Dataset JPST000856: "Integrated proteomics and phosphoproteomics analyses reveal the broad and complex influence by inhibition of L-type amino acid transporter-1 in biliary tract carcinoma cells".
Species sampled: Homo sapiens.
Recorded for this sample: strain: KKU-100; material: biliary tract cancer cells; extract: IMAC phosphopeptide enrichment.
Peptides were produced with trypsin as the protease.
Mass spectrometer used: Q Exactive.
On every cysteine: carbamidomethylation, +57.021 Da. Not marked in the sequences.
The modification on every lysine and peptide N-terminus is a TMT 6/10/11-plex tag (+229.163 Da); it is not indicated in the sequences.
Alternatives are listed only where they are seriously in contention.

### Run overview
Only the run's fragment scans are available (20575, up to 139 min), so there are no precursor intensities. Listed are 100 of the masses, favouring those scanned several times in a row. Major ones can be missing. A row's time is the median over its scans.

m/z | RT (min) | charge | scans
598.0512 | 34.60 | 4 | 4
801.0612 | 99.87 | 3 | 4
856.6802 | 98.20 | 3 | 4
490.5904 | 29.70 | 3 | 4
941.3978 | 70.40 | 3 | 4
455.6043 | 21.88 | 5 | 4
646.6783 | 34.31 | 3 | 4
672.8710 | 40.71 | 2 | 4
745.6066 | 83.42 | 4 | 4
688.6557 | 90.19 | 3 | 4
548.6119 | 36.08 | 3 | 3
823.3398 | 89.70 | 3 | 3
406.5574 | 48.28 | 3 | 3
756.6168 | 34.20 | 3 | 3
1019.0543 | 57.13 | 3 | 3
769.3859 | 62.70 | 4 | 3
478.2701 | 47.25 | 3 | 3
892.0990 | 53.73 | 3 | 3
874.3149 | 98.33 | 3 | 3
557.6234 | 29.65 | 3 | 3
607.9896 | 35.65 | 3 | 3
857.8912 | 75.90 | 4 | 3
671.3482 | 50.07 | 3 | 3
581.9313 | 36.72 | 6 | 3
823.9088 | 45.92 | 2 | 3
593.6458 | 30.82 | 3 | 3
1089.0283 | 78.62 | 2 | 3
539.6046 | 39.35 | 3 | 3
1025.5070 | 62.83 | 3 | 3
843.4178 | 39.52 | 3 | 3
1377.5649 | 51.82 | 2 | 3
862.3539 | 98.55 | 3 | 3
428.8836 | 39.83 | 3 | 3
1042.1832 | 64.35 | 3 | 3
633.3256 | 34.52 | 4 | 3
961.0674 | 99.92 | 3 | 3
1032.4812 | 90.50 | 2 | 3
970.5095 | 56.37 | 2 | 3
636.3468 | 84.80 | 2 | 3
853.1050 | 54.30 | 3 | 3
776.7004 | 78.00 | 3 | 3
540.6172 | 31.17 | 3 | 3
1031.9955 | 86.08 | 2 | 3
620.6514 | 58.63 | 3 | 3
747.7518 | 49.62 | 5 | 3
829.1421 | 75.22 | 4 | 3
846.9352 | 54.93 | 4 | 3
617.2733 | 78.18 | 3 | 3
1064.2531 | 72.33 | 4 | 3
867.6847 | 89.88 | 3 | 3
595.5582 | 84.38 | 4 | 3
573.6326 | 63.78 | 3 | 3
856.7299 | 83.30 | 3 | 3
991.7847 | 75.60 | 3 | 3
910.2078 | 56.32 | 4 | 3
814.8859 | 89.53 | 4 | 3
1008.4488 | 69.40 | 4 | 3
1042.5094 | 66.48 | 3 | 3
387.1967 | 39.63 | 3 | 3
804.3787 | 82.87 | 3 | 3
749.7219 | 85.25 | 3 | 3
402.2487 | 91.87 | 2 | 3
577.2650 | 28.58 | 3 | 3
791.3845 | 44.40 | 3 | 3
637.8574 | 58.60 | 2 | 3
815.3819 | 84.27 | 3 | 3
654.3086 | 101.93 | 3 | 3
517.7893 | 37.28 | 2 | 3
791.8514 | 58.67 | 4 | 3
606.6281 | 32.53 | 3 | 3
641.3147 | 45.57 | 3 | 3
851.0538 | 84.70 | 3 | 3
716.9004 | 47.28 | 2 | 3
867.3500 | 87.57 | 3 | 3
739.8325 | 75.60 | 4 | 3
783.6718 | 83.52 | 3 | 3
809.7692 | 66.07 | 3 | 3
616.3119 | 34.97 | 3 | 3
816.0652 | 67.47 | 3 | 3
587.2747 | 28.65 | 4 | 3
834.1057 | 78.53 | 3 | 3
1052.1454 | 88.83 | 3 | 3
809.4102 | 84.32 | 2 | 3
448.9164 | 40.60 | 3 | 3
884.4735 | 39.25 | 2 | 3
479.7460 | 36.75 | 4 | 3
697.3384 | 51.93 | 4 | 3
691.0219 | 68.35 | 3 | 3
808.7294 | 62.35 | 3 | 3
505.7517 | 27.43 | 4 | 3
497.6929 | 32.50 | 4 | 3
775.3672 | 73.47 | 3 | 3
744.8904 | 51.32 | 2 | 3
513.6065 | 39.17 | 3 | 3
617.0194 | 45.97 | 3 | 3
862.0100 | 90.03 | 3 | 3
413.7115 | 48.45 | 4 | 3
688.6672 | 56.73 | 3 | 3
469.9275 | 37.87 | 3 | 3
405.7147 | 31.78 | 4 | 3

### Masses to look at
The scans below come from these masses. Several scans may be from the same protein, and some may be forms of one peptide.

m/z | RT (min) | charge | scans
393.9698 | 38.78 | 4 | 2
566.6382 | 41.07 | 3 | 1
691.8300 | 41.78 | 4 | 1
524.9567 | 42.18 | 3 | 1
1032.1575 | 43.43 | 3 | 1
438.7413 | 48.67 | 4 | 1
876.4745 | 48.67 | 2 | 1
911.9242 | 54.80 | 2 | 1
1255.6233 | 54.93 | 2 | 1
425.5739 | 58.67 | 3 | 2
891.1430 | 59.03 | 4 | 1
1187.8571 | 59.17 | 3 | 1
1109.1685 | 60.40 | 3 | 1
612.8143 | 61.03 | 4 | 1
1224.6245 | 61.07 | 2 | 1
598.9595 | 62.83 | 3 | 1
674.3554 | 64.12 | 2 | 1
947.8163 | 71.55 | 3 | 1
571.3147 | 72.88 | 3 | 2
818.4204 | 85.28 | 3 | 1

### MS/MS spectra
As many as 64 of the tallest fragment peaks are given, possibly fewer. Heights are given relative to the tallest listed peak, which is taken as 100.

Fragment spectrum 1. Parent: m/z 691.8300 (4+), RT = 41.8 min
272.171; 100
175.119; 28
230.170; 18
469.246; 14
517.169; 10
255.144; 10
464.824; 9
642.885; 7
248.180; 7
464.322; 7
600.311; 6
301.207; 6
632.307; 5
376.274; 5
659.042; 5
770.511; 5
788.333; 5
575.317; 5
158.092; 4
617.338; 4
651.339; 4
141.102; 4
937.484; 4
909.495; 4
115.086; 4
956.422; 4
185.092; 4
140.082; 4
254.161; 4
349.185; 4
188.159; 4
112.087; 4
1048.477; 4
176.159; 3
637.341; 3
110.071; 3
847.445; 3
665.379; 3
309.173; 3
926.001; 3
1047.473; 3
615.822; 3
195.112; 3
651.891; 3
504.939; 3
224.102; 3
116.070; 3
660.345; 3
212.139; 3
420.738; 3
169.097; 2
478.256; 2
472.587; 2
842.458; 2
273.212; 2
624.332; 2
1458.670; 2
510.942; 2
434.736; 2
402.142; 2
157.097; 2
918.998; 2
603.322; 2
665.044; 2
Proposed peptide: ACRPPGS(ph)PGRAPPPTPAPSGCDPR - 85%
From: Protein phosphatase 1 regulatory subunit 3D (PPP1R3D, O95685)
Ions assigned:
y(1)	175.119
y(2)	272.171
y(7)	788.333
y(9)	956.422
b(1)	301.207
b(3)	617.338
b(3)++	309.173
b(6)++	434.736
y(1)-NH3	158.092
y(2)-H2O	254.161
y(2)-NH3	255.144
b(3)-NH3	600.311
b(4)-NH3++	349.185
b(7)-H3PO4	937.484
b(7)-H3PO4++	469.246
b(10)-H3PO4++	624.332
a(1)	273.212
internal AP-CO	141.102
internal PS-CO	157.097
internal AP	169.097
internal PS	185.092
internal PP	195.112
internal PSGC	402.142
internal PSGCD	517.169
immonium R-NH3	112.087
cleaved tag	230.170

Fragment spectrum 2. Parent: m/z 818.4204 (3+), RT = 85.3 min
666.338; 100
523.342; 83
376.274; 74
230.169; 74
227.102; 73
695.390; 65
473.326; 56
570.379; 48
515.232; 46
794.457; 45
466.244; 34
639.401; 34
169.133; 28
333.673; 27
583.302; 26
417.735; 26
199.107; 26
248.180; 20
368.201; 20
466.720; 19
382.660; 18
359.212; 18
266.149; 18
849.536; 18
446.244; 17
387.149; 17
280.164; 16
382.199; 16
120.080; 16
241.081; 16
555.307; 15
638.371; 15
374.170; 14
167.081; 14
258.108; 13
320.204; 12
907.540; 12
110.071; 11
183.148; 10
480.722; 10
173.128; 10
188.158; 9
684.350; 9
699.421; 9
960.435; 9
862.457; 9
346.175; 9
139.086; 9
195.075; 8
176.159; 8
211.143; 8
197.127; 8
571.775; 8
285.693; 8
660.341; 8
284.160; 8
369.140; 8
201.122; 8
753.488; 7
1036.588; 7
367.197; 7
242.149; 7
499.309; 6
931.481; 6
Proposed peptide: ESHT(ph)PVSIQEEIVGDFK - 99%
From: Nucleosome-remodeling factor subunit BPTF (BPTF, Q12830)
Ions assigned:
y(1)	376.274
y(2)	523.342
y(3)	638.371
y(4)	695.390
y(5)	794.457
y(6)	907.540
y(7)	1036.588
b(1)	359.212
b(2)	446.244
b(3)	583.302
b(4)++	382.660
b(6)	960.435
b(6)++	480.722
b(4)-H3PO4	666.338
b(4)-H3PO4++	333.673
b(5)-H3PO4++	382.199
b(6)-H3PO4	862.457
b(7)-H2O++	515.232
b(8)-H2O++	571.775
b(10)-H3PO4++	660.341
a(3)	555.307
internal PV-CO	169.133
internal SI-CO	173.128
internal PV	197.127
internal SI	201.122
internal IQ	242.149
internal QE	258.108
internal PVS-H2O	266.149
internal PVS	284.160
internal QEE-H2O	369.140
internal QEE	387.149
immonium H	110.071
immonium F	120.080
cleaved tag	230.169

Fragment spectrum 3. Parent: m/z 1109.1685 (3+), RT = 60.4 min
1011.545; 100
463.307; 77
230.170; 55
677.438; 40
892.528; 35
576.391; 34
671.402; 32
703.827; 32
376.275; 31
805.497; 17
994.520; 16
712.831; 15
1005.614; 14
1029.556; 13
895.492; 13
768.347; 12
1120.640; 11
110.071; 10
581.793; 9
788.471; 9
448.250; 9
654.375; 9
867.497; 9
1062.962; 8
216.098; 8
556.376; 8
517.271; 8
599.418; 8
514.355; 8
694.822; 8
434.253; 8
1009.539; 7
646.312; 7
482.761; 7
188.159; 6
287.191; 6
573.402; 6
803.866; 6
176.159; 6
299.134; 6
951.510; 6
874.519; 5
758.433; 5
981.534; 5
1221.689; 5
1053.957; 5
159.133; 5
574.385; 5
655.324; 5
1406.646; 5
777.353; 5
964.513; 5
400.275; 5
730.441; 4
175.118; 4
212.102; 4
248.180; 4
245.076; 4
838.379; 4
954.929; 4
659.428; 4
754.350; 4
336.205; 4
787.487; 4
Proposed peptide: GLRDSHS(ph)SEEDEAS(ph)SQTDLSQTISK - 50%; GLRDSHS(ph)SEEDEASS(ph)QTDLSQTISK - 45%
From: Torsin-1A-interacting protein 1 (TOR1AIP1, Q5JTV8)
Ions assigned under the best match:
y(1)	376.275
y(2)	463.307
y(3)	576.391
y(4)	677.438
y(5)	805.497
y(6)	892.528
y(7)	1005.614
y(8)	1120.640
y(9)	1221.689
b(1)	287.191
b(2)	400.275
b(3)	556.376
b(4)	671.402
b(4)++	336.205
b(5)	758.433
b(6)	895.492
b(6)++	448.250
y(4)-H2O	659.428
y(5)-H2O	787.487
y(5)-NH3	788.471
y(6)-H2O	874.519
b(4)-NH3	654.375
b(7)-H3PO4	964.513
b(7)-H3PO4++	482.761
b(10)-H3PO4++	655.324
b(11)-H3PO4++	712.831
b(12)-H3PO4++	777.353
a(5)	730.441
a(6)	867.497
internal SQ	216.098
internal ED	245.076
immonium H	110.071
cleaved tag	230.170

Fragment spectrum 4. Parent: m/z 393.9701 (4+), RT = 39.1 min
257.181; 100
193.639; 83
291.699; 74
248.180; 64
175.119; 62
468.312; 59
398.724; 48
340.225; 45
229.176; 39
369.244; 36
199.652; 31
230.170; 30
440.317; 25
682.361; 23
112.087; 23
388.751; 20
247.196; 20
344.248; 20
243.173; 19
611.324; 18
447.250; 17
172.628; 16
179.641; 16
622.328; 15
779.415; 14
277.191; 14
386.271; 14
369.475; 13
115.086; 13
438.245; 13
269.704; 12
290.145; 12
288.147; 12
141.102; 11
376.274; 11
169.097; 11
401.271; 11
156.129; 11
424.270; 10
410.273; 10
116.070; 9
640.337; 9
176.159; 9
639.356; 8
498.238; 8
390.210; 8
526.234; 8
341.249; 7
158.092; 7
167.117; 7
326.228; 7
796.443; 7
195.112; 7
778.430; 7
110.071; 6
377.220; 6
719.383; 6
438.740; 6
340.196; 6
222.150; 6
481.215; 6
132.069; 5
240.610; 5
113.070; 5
Proposed peptide: RVPPPALS(ph)RDR - 99%
From: Eukaryotic translation initiation factor 3 subunit A (EIF3A, Q14152)
Ions assigned:
y(1)	175.119
y(2)	290.145
b(1)	386.271
b(1)++	193.639
b(2)++	243.173
b(3)++	291.699
b(4)++	340.225
b(5)++	388.751
b(6)++	424.270
y(1)-NH3	158.092
y(7)-H3PO4	796.443
y(7)-H3PO4++	398.724
y(8)-H3PO4++	447.250
b(2)-NH3	468.312
parent-H3PO4++++	369.475
immonium R-NH3	112.087
cleaved tag	230.170

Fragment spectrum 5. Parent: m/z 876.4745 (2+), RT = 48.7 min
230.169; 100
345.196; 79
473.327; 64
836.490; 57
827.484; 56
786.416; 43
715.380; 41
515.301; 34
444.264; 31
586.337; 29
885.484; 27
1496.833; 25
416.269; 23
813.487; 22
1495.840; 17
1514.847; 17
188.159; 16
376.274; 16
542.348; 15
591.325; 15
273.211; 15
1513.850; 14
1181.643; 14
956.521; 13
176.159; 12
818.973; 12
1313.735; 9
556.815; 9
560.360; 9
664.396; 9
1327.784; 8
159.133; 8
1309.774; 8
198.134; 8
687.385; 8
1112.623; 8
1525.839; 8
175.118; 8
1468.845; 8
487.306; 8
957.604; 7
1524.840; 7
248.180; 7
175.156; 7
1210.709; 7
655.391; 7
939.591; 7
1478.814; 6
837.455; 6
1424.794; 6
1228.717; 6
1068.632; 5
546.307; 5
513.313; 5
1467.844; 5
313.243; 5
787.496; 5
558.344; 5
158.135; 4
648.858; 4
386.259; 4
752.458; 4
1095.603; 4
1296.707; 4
Proposed peptide: DVAAEAVARS(ph)PK - 99%
From: Protein O-mannosyl-transferase 2 (POMT2, Q9UKY4)
Ions assigned:
y(1)	376.274
y(2)	473.327
b(1)	345.196
b(2)	444.264
b(3)	515.301
b(4)	586.337
b(5)	715.380
b(6)	786.416
b(7)	885.484
b(8)	956.521
b(9)	1112.623
b(9)++	556.815
y(3)-H3PO4	542.348
y(7)-H3PO4	939.591
y(8)-H3PO4	1068.632
y(10)-H3PO4	1210.709
y(11)-H3PO4	1309.774
y(11)-H3PO4++	655.391
b(9)-NH3	1095.603
b(10)-H3PO4	1181.643
b(10)-H3PO4++	591.325
a(2)	416.269
a(3)	487.306
a(4)	558.344
a(5)	687.385
parent-H3PO4++	827.484
cleaved tag	230.169

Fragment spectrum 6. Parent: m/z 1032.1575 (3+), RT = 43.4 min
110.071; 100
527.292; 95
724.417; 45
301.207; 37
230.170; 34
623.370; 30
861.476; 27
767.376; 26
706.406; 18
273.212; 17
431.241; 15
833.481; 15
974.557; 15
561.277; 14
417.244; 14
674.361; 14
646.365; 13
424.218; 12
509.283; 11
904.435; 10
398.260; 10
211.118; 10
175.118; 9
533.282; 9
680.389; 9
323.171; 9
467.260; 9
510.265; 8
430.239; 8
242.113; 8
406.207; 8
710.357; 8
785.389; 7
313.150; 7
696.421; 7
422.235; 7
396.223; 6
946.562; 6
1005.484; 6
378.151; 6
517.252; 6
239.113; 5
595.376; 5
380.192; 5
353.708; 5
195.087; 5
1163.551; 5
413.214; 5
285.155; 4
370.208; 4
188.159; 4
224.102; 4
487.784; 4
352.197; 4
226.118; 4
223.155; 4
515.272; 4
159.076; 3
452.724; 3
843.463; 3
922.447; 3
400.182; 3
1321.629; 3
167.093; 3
Proposed peptide: APPQTHLPSGASSGTGSASATHGGGS(ph)PPGTR - 98%
From: Large proline-rich protein BAG6 (BAG6, P46379)
Ions assigned:
y(1)	175.118
y(4)	430.239
y(5)	527.292
b(1)	301.207
b(2)	398.260
b(4)	623.370
b(5)	724.417
b(6)	861.476
b(6)++	431.241
b(7)	974.557
b(7)++	487.784
y(4)-NH3	413.214
y(5)-H2O	509.283
y(5)-NH3	510.265
y(8)-H3PO4	710.357
y(9)-H3PO4	767.376
y(10)-H3PO4	904.435
y(10)-H3PO4++	452.724
y(11)-H3PO4	1005.484
y(13)-H3PO4	1163.551
y(15)-H3PO4	1321.629
b(5)-H2O	706.406
b(6)-H2O	843.463
b(6)-H2O++	422.235
a(1)	273.212
a(4)	595.376
a(5)	696.421
a(6)	833.481
a(7)	946.562
internal AS	159.076
internal HG-CO	167.093
internal HG	195.087
internal TH-CO	211.118
internal PSG-H2O	224.102
internal PQ	226.118
internal TH	239.113
internal PSG	242.113
internal PSGA	313.150
internal PPQ	323.171
internal THL	352.197
internal PSGAS	400.182
internal PPQT	424.218
internal PPQTH	561.277
internal PPQTHL	674.361
immonium H	110.071
cleaved tag	230.170

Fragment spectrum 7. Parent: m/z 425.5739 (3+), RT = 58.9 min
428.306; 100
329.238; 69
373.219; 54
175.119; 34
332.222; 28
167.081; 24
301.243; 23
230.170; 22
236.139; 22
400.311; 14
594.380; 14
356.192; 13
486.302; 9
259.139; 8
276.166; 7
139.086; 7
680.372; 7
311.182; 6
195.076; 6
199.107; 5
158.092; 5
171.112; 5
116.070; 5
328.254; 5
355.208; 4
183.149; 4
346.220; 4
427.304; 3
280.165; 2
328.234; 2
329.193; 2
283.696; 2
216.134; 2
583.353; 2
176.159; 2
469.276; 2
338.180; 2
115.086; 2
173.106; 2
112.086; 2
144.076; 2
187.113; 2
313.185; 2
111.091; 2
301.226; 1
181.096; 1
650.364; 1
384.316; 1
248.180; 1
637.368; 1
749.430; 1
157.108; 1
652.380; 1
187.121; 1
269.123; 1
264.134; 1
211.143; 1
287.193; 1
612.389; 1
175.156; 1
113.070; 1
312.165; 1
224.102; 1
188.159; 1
Proposed peptide: VVPS(ph)PLPTR - 99%
From: Calcium-regulated heat-stable protein 1 (CARHSP1, Q9Y2V2)
Ions assigned:
y(1)	175.119
y(2)	276.166
y(3)	373.219
y(3)++	187.113
y(4)	486.302
y(5)	583.353
b(1)	329.238
b(2)	428.306
y(1)-H2O	157.108
y(1)-NH3	158.092
y(2)-NH3	259.139
y(3)-H2O	355.208
y(3)-NH3	356.192
y(4)-NH3	469.276
y(6)-H3PO4	652.380
y(7)-H3PO4	749.430
b(4)-H3PO4	594.380
a(1)	301.243
a(2)	400.311
internal PT-CO	171.112
internal PT-H2O	181.096
internal PL-CO	183.149
internal PT	199.107
internal PL	211.143
immonium R-NH3	112.086
cleaved tag	230.170

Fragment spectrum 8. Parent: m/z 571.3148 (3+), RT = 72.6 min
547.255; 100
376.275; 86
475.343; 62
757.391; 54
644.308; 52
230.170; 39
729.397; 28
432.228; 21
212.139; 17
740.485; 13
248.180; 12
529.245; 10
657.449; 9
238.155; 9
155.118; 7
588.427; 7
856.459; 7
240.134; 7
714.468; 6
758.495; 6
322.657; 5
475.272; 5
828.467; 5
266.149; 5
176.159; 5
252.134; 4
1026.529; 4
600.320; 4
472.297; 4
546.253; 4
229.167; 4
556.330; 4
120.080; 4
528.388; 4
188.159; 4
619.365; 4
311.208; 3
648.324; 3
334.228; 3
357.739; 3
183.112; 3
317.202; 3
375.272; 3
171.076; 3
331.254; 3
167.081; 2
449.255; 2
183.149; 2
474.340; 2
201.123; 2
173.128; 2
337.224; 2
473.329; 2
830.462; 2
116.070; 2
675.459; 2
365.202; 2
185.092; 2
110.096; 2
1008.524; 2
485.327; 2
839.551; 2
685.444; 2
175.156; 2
Proposed peptide: SDDPIVT(ph)SLVK - 85%; SDDPIVTS(ph)LVK - 10%
From: Probable ATP-dependent RNA helicase DDX60 (DDX60, Q8IY21)
Ions assigned under the best match:
y(1)	376.275
y(2)	475.343
y(3)	588.427
y(4)	675.459
b(1)	317.202
b(2)	432.228
b(3)	547.255
b(4)	644.308
b(5)	757.391
b(6)	856.459
y(4)-H2O	657.449
y(5)-H3PO4	758.495
b(3)-H2O	529.245
b(8)-H3PO4	1026.529
a(5)	729.397
a(6)	828.467
internal SL-CO	173.128
internal SL-H2O	183.112
internal SL	201.123
cleaved tag	230.170

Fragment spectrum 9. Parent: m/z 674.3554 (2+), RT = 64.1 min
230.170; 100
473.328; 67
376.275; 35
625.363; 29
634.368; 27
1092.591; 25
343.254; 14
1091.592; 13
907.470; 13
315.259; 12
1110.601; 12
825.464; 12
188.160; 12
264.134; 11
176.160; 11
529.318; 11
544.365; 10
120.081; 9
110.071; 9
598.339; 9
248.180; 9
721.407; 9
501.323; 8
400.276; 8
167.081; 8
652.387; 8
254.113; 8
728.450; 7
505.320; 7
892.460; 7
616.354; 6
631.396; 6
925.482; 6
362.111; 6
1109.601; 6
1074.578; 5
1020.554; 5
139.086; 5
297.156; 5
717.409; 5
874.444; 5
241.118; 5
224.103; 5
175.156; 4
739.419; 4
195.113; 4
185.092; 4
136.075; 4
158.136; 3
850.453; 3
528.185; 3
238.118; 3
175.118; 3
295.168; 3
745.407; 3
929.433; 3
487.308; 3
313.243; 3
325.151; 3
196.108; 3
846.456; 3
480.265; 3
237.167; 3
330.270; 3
Proposed peptide: LGES(ph)FEK - 90%
From: ELL-associated factor 1 (EAF1, Q96JC9) (or a close relative)
Ions assigned:
y(1)	376.275
y(2)	505.320
y(3)	652.387
b(1)	343.254
b(2)	400.276
b(3)	529.318
y(2)-H2O	487.308
y(4)-H3PO4	721.407
y(5)-H3PO4	850.453
y(6)-H3PO4	907.470
b(4)-H3PO4	598.339
b(5)-H3PO4	745.407
b(6)-H3PO4	874.444
a(1)	315.259
a(3)	501.323
parent-H3PO4++	625.363
immonium F	120.081
cleaved tag	230.170

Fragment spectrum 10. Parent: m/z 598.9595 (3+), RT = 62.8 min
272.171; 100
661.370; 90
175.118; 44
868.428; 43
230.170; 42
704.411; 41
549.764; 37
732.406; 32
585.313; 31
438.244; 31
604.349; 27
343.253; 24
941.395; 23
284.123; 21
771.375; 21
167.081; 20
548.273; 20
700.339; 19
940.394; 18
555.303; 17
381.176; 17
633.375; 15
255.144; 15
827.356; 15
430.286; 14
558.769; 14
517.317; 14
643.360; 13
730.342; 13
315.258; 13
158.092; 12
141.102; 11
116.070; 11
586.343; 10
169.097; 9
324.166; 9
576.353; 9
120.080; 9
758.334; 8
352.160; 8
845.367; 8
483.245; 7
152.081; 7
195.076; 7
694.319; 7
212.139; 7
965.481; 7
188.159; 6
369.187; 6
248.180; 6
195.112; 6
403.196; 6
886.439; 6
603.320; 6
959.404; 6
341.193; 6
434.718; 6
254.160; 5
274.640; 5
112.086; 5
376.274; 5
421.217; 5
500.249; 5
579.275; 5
Proposed peptide: LSSSGAPPADFPS(ph)PR - 99%
From: DNA helicase B (HELB, Q8NG08)
Ions assigned:
y(1)	175.118
y(2)	272.171
b(1)	343.253
b(2)	430.286
b(3)	517.317
b(4)	604.349
b(5)	661.370
b(6)	732.406
y(1)-NH3	158.092
y(2)-H2O	254.160
y(2)-NH3	255.144
y(3)-H3PO4	341.193
y(4)-H3PO4	438.244
y(5)-H3PO4	585.313
y(6)-H3PO4	700.339
y(7)-H3PO4	771.375
y(8)-H3PO4	868.428
y(8)-H3PO4++	434.718
y(9)-H3PO4	965.481
y(9)-H3PO4++	483.245
b(4)-H2O	586.343
b(5)-H2O	643.360
a(1)	315.258
a(4)	576.353
a(5)	633.375
a(6)	704.411
internal AP-CO	141.102
internal AP	169.097
internal PP	195.112
internal PAD	284.123
internal PPAD	381.176
immonium R-NH3	112.086
immonium F	120.080
cleaved tag	230.170

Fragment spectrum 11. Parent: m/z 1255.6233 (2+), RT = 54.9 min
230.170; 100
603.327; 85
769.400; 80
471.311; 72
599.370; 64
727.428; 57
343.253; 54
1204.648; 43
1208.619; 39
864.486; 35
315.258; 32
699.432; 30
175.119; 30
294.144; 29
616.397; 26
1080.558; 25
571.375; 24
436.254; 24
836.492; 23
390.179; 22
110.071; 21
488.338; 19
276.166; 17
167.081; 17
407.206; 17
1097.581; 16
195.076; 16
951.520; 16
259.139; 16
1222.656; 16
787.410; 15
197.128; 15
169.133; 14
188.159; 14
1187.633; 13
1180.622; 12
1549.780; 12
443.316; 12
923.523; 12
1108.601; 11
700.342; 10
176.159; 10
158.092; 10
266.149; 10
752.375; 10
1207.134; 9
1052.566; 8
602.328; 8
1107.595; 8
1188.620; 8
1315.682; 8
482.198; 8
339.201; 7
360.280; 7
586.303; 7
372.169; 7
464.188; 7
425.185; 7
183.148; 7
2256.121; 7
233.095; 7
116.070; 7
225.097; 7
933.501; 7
Proposed peptide: LQQQHSEQPPLQPS(ph)PVMTR - 99%
From: Torsin-1A-interacting protein 1 (TOR1AIP1, Q5JTV8)
Ions assigned:
y(1)	175.119
y(2)	276.166
y(3)	407.206
y(5)	603.327
b(1)	343.253
b(2)	471.311
b(3)	599.370
b(4)	727.428
b(5)	864.486
b(6)	951.520
b(7)	1080.558
b(8)	1208.619
y(1)-NH3	158.092
y(2)-NH3	259.139
y(3)-NH3	390.179
y(5)-NH3	586.303
y(7)-H3PO4	769.400
y(10)-H3PO4	1107.595
y(11)-H3PO4	1204.648
b(6)-H2O	933.501
a(1)	315.258
a(2)	443.316
a(3)	571.375
a(4)	699.432
a(5)	836.492
a(6)	923.523
a(7)	1052.566
a(8)	1180.622
internal PV-CO	169.133
internal PV	197.128
internal HS	225.097
internal MT	233.095
internal PLQ	339.201
internal QPPL	436.254
internal QHSE	482.198
immonium H	110.071
cleaved tag	230.170

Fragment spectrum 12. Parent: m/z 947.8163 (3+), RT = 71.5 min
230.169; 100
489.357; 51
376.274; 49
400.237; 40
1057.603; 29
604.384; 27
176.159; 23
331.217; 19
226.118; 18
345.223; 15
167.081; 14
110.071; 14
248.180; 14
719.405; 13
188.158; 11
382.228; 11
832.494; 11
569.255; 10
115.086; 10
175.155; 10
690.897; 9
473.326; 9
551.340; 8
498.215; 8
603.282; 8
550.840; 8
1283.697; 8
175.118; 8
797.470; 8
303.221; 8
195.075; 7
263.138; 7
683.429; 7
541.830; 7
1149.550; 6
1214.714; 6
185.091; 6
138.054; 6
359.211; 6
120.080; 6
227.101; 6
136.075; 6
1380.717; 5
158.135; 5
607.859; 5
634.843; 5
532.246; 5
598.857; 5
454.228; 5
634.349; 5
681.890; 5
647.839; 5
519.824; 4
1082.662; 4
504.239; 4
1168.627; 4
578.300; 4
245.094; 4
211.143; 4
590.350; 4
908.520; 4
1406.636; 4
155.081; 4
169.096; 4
Proposed peptide: TS(ph)PLKDNPS(ph)PEPQLDDIK - 99%
From: ELL-associated factor 1 (EAF1, Q96JC9)
Ions assigned:
y(1)	376.274
y(2)	489.357
y(3)	604.384
y(4)	719.405
y(5)	832.494
y(7)	1057.603
y(9)	1283.697
b(1)	331.217
b(2)	498.215
b(7)++	647.839
y(8)-H2O	1168.627
b(2)-H3PO4	400.237
b(6)-H3PO4	1082.662
b(6)-H3PO4++	541.830
b(7)-H3PO4++	598.857
a(1)	303.221
internal PQLD	454.228
internal PQLDD	569.255
internal PLKD	683.429
internal PLKDN	797.470
cleaved tag	230.169

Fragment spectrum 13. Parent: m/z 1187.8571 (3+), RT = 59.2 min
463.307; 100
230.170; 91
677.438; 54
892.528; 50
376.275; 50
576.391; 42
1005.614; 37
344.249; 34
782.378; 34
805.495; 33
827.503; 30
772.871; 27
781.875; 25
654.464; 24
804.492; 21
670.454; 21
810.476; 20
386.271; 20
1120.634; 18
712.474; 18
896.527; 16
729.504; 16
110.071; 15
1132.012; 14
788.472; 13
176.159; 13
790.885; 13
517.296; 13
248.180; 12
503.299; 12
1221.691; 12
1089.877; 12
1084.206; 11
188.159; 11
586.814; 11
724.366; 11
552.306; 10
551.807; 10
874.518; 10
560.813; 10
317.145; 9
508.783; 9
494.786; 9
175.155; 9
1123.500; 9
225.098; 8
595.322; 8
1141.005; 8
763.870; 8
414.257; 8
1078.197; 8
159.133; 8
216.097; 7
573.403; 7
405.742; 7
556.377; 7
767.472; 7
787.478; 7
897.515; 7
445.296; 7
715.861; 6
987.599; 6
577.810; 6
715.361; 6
Proposed peptide: RGLRDS(ph)HSSEEDEAS(ph)S(ph)QTDLSQTISK - 50%; RGLRDSHS(ph)SEEDEAS(ph)S(ph)QTDLSQTISK - 10%; RGLRDSHSS(ph)EEDEAS(ph)S(ph)QTDLSQTISK - 5%; RGLRDS(ph)HSSEEDEASS(ph)QT(ph)DLSQTISK - 5%
From: Torsin-1A-interacting protein 1 (TOR1AIP1, Q5JTV8), if the peptide is right
Ions assigned under the best match:
y(1)	376.275
y(2)	463.307
y(3)	576.391
y(4)	677.438
y(5)	805.495
y(6)	892.528
y(7)	1005.614
y(8)	1120.634
y(9)	1221.691
b(1)	386.271
b(3)	556.377
b(4)	712.474
b(5)	827.503
b(5)++	414.257
y(2)-H2O	445.296
y(5)-H2O	787.478
y(5)-NH3	788.472
y(6)-H2O	874.518
y(7)-H2O	987.599
y(8)-NH3++	552.306
y(18)-H3PO4++	1123.500
b(5)-NH3	810.476
b(5)-NH3++	405.742
b(6)-H3PO4	896.527
b(7)-H3PO4++	517.296
b(12)-H3PO4++	790.885
internal SQ	216.097
internal HS	225.098
internal SQT	317.145
immonium H	110.071
cleaved tag	230.170

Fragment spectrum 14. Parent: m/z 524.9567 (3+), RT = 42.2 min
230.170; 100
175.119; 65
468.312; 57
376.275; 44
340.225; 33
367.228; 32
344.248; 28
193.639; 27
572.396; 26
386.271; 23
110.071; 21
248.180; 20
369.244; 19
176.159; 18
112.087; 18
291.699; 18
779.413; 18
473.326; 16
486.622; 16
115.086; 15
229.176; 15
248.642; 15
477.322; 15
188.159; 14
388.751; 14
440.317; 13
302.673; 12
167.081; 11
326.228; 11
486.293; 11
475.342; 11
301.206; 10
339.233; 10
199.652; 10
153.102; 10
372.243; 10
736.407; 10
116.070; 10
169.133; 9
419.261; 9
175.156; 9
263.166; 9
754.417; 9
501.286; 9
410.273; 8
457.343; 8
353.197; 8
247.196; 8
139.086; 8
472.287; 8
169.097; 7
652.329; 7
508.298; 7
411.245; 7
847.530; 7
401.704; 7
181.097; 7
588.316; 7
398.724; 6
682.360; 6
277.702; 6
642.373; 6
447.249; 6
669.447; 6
The same neutral mass as scan 4, in a different charge state, but 3 min later. Recurring here: that scan's b(1), b(1)++, b(3)++, b(4)++, b(5)++ and y(1).
Proposed peptide: RVPPPALS(ph)RDR - 99%
From: Eukaryotic translation initiation factor 3 subunit A (EIF3A, Q14152)
Ions assigned:
y(1)	175.119
b(1)	386.271
b(1)++	193.639
b(3)++	291.699
b(4)++	340.225
b(5)++	388.751
b(6)	847.530
y(7)-H3PO4++	398.724
y(8)-H3PO4++	447.249
b(2)-NH3	468.312
a(2)	457.343
immonium R-NH3	112.087
cleaved tag	230.170

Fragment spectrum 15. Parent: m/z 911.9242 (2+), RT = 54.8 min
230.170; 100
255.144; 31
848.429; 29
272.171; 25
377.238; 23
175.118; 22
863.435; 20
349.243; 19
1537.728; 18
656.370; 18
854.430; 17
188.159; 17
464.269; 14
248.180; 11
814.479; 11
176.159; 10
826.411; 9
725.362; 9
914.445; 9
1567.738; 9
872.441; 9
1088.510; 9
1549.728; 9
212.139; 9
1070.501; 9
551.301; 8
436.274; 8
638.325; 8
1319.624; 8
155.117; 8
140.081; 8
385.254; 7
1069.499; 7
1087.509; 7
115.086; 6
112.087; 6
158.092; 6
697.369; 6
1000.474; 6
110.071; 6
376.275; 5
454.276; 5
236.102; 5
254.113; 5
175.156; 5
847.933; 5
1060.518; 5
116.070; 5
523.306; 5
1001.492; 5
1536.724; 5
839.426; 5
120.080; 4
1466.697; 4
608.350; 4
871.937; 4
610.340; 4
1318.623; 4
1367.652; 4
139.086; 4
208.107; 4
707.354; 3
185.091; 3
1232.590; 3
Proposed peptide: FSSSSTSSS(ph)PSSLPR - 75%; FSSSSTSSSPSS(ph)LPR - 20%
From: DNA damage-inducible transcript 4 protein (DDIT4, Q9NX09)
Ions assigned under the best match:
y(1)	175.118
y(2)	272.171
y(3)	385.254
y(6)	656.370
b(1)	377.238
b(2)	464.269
b(3)	551.301
b(5)	725.362
b(6)	826.411
b(8)	1000.474
y(1)-NH3	158.092
y(2)-NH3	255.144
y(4)-H2O	454.276
b(5)-H2O	707.354
b(9)-H3PO4	1069.499
a(1)	349.243
a(2)	436.274
a(3)	523.306
a(5)	697.369
immonium R-NH3	112.087
immonium F	120.080
cleaved tag	230.170
b(9)-H3PO4 iso1	1070.501

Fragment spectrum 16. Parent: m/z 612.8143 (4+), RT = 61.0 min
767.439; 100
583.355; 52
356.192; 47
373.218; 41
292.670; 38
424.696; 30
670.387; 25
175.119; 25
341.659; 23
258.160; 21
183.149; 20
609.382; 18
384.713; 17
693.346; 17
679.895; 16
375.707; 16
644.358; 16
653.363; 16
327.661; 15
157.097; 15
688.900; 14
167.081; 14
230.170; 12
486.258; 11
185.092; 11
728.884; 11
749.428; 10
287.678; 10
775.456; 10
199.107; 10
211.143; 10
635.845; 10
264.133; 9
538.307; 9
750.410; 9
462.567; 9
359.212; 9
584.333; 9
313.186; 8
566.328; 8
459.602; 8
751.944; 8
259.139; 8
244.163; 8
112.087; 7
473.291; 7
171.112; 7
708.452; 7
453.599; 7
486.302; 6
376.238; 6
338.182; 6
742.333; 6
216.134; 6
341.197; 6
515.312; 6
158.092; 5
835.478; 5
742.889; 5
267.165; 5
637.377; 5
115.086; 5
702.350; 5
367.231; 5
Against scan 7, this peptide measures about 1173.53 Da heavier. Recurring here: scan 7's y(1), y(3), y(4) and y(5).
Proposed peptide: ERS(ph)PS(ph)PLRGNVVPSPLPTR - 99%
From: Calcium-regulated heat-stable protein 1 (CARHSP1, Q9Y2V2)
Ions assigned:
y(1)	175.119
y(3)	373.218
y(4)	486.302
y(5)	583.355
y(6)	670.387
y(7)	767.439
y(14)++	751.944
b(1)	359.212
b(2)	515.312
b(2)++	258.160
b(3)++	341.659
b(10)++	742.333
y(1)-NH3	158.092
y(2)-NH3	259.139
y(3)-NH3	356.192
y(5)-NH3	566.328
y(6)-NH3	653.363
y(7)-H2O	749.428
y(7)-NH3	750.410
y(7)-NH3++	375.707
b(3)-H3PO4	584.333
b(3)-H3PO4++	292.670
b(4)-H3PO4++	341.197
b(5)-H3PO4++	424.696
b(10)-H3PO4++	693.346
internal PS-CO	157.097
internal PS-H2O	167.081
internal PT-CO	171.112
internal PL-CO	183.149
internal PS	185.092
internal PT	199.107
internal PL	211.143
internal NVV	313.186
internal PLRGN	538.307
internal PLRGNV	637.377
immonium R-NH3	112.087
cleaved tag	230.170

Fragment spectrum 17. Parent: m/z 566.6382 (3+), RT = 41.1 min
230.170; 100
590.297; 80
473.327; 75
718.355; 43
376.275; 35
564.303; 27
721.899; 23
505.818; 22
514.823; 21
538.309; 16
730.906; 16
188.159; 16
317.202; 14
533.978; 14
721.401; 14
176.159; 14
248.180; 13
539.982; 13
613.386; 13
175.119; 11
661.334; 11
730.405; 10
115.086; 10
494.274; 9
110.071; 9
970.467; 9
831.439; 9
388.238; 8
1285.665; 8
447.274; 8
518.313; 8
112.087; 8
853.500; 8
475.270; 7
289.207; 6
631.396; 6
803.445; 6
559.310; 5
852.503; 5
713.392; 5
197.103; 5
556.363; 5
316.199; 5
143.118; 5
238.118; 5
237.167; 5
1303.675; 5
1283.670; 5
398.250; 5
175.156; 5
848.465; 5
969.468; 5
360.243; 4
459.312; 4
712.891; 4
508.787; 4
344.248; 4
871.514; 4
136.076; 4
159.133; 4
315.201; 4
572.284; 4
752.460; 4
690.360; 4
Proposed peptide: SASDAGIRGT(ph)PK - 99%
From: SH3 and PX domain-containing protein 2A (SH3PXD2A, Q5TCZ1)
Ions assigned:
y(1)	376.275
y(2)	473.327
y(2)++	237.167
b(1)	317.202
b(2)	388.238
b(3)	475.270
b(4)	590.297
b(5)	661.334
b(6)	718.355
b(7)	831.439
b(8)++	494.274
y(3)-H3PO4	556.363
y(4)-H3PO4	613.386
y(8)-H3PO4++	505.818
b(4)-H2O	572.284
b(10)-H3PO4++	564.303
a(1)	289.207
a(2)	360.243
a(3)	447.274
a(6)	690.360
a(7)	803.445
parent-H3PO4+++	533.978
internal AGIR	398.250
immonium R-NH3	112.087
cleaved tag	230.170

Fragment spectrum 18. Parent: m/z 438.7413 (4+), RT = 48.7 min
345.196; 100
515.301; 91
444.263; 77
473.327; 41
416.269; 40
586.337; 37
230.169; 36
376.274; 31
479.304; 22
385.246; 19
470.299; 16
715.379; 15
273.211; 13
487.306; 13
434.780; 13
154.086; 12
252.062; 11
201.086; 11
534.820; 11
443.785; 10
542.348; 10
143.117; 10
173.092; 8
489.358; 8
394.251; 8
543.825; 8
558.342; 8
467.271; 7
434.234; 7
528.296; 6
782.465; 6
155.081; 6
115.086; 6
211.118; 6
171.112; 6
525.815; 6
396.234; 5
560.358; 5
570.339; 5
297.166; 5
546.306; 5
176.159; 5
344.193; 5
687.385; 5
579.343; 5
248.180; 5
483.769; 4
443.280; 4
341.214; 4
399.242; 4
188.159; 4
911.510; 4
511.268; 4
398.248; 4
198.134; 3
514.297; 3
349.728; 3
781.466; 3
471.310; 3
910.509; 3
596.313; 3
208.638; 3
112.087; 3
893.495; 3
The same neutral mass as scan 5, in a different charge state and at about the same time. The peaks in common include scan 5's b(1), b(2), b(3), b(4), b(5), y(1) and y(2).
Proposed peptide: DVAAEAVARS(ph)PK - 99%
From: Protein O-mannosyl-transferase 2 (POMT2, Q9UKY4)
Ions assigned:
y(1)	376.274
y(2)	473.327
y(5)++	434.234
y(6)++	483.769
b(1)	345.196
b(2)	444.263
b(3)	515.301
b(4)	586.337
b(5)	715.379
y(3)-H3PO4	542.348
y(4)-H3PO4++	349.728
y(5)-H3PO4++	385.246
y(6)-H3PO4++	434.780
y(7)-H3PO4++	470.299
y(8)-H3PO4++	534.820
y(9)-H3PO4++	570.339
a(2)	416.269
a(3)	487.306
a(4)	558.342
a(5)	687.385
internal VA-CO	143.117
internal VA	171.112
internal AE-CO	173.092
internal AE	201.086
internal AVAR	398.248
immonium R-NH3	112.087
cleaved tag	230.169

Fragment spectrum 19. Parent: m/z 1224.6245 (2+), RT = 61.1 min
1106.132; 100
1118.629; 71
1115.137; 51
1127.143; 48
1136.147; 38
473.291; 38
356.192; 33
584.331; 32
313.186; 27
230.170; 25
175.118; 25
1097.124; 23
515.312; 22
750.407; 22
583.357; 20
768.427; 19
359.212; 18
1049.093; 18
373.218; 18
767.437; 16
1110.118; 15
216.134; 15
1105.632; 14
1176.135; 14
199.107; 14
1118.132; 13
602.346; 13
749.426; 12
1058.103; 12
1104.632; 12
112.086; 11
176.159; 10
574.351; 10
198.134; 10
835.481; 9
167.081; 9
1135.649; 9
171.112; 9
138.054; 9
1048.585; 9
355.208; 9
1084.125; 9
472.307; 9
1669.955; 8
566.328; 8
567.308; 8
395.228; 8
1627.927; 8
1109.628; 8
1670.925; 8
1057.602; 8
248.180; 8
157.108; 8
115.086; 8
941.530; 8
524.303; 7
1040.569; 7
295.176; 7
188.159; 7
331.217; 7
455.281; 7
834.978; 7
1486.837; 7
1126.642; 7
The same neutral mass as scan 16, at another charge and at about the same time. A modification may sit on another residue here, which would move the fragments between the two sites. Shared peaks include scan 16's b(1), b(2), y(1), y(3) and y(5).
Proposed peptide: ERSPS(ph)PLRGNVVPS(ph)PLPTR - 50%; ERS(ph)PSPLRGNVVPS(ph)PLPTR - 35%; ERS(ph)PS(ph)PLRGNVVPSPLPTR - 15%
From: Calcium-regulated heat-stable protein 1 (CARHSP1, Q9Y2V2)
Ions assigned under the best match:
y(1)	175.118
y(3)	373.218
y(5)	583.357
b(1)	359.212
b(2)	515.312
b(3)	602.346
y(1)-H2O	157.108
y(3)-H2O	355.208
y(3)-NH3	356.192
y(5)-NH3	566.328
y(7)-H3PO4	749.426
y(11)-H3PO4	1118.629
b(3)-H2O	584.331
a(1)	331.217
a(3)	574.351
internal NVV	313.186
immonium R-NH3	112.086
cleaved tag	230.170

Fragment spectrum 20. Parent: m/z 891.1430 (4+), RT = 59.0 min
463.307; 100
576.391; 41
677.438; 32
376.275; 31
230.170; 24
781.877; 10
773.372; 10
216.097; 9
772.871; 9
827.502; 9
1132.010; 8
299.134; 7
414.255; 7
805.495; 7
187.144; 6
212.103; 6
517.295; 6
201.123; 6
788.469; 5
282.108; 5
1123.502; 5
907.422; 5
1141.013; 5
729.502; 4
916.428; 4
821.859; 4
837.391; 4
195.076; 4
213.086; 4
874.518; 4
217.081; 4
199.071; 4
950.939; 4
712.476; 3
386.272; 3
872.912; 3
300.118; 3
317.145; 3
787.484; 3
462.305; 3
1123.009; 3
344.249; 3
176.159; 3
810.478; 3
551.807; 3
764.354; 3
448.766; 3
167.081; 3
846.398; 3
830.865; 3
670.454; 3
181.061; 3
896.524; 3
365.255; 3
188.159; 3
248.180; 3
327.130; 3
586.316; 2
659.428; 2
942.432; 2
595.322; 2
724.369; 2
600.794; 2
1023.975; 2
Proposed peptide: RGLRDS(ph)HS(ph)SEEDEASSQTDLS(ph)QTISK - 40%; RGLRDS(ph)HS(ph)SEEDEAS(ph)SQTDLSQTISK - 15%; RGLRDS(ph)HS(ph)SEEDEASS(ph)QTDLSQTISK - 15%; RGLRDS(ph)HS(ph)SEEDEASSQT(ph)DLSQTISK - 10%
From: Torsin-1A-interacting protein 1 (TOR1AIP1, Q5JTV8), if the peptide is right
Ions assigned under the best match:
y(1)	376.275
y(2)	463.307
y(3)	576.391
y(4)	677.438
y(5)	805.495
b(1)	386.272
b(4)	712.476
b(5)	827.502
b(5)++	414.255
y(4)-H2O	659.428
y(5)-H2O	787.484
y(5)-NH3	788.469
y(6)-H3PO4	874.518
y(15)-H2O++	950.939
y(18)-H2O++	1123.502
b(5)-NH3	810.478
b(6)-H3PO4	896.524
b(6)-H3PO4++	448.766
b(7)-H3PO4++	517.295
b(8)-H3PO4++	600.794
b(12)-H3PO4++	830.865
internal SE-H2O	199.071
internal IS	201.123
internal SQ	216.097
internal SE	217.081
internal SQT-H2O	299.134
internal SQT	317.145
cleaved tag	230.170

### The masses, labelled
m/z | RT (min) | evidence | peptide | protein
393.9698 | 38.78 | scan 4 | RVPPPALS(ph)RDR | EIF3A
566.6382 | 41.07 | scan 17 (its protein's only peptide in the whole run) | SASDAGIRGT(ph)PK | SH3PXD2A (rests on one peptide)
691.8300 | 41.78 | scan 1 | ACRPPGS(ph)PGRAPPPTPAPSGCDPR | PPP1R3D
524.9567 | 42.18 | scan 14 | RVPPPALS(ph)RDR | EIF3A
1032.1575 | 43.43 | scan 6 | APPQTHLPSGASSGTGSASATHGGGS(ph)PPGTR | BAG6
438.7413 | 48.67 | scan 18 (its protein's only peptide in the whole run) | DVAAEAVARS(ph)PK | POMT2 (rests on one peptide)
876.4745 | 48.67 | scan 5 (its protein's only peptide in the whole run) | DVAAEAVARS(ph)PK | POMT2 (rests on one peptide)
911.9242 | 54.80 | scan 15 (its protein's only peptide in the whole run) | FSSSSTSSS(ph)PSSLPR (site uncertain) | DDIT4 (rests on one peptide)
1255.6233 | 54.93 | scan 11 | LQQQHSEQPPLQPS(ph)PVMTR | TOR1AIP1
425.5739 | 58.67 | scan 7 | VVPS(ph)PLPTR | CARHSP1
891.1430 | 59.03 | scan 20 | RGLRDS(ph)HS(ph)SEEDEASSQTDLS(ph)QTISK (only a guess) | TOR1AIP1, if the peptide is right
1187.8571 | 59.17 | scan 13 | RGLRDS(ph)HSSEEDEAS(ph)S(ph)QTDLSQTISK (uncertain) | TOR1AIP1, if the peptide is right
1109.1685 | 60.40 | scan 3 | GLRDSHS(ph)SEEDEAS(ph)SQTDLSQTISK (site uncertain) | TOR1AIP1
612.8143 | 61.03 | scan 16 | ERS(ph)PS(ph)PLRGNVVPSPLPTR | CARHSP1
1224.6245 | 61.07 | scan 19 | ERSPS(ph)PLRGNVVPS(ph)PLPTR (site uncertain) | CARHSP1
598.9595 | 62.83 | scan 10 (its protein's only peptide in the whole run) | LSSSGAPPADFPS(ph)PR | HELB (rests on one peptide)
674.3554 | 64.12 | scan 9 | LGES(ph)FEK | EAF1 (or a close relative)
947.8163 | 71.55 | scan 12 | TS(ph)PLKDNPS(ph)PEPQLDDIK | EAF1
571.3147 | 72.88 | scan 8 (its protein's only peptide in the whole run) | SDDPIVT(ph)SLVK (site uncertain) | DDX60 (rests on one peptide)
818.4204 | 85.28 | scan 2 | ESHT(ph)PVSIQEEIVGDFK | BPTF

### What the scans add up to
- Scans 3 and 11: 2 peptides of Torsin-1A-interacting protein 1 (TOR1AIP1, Q5JTV8). These scans cover residues 130-148 and 150-174 of its 583 residues. Scans 13 and 20 may belong here too.
- Scans 7, 16 and 19: 2 peptides of Calcium-regulated heat-stable protein 1 (CARHSP1, Q9Y2V2). These scans cover residues 28-46 of its 147 residues.
- Scans 9 and 12: 2 peptides of ELL-associated factor 1 (EAF1, Q96JC9). These scans cover residues 18-24 and 157-174 of its 268 residues. 1 of the peptides could also come from a close relative.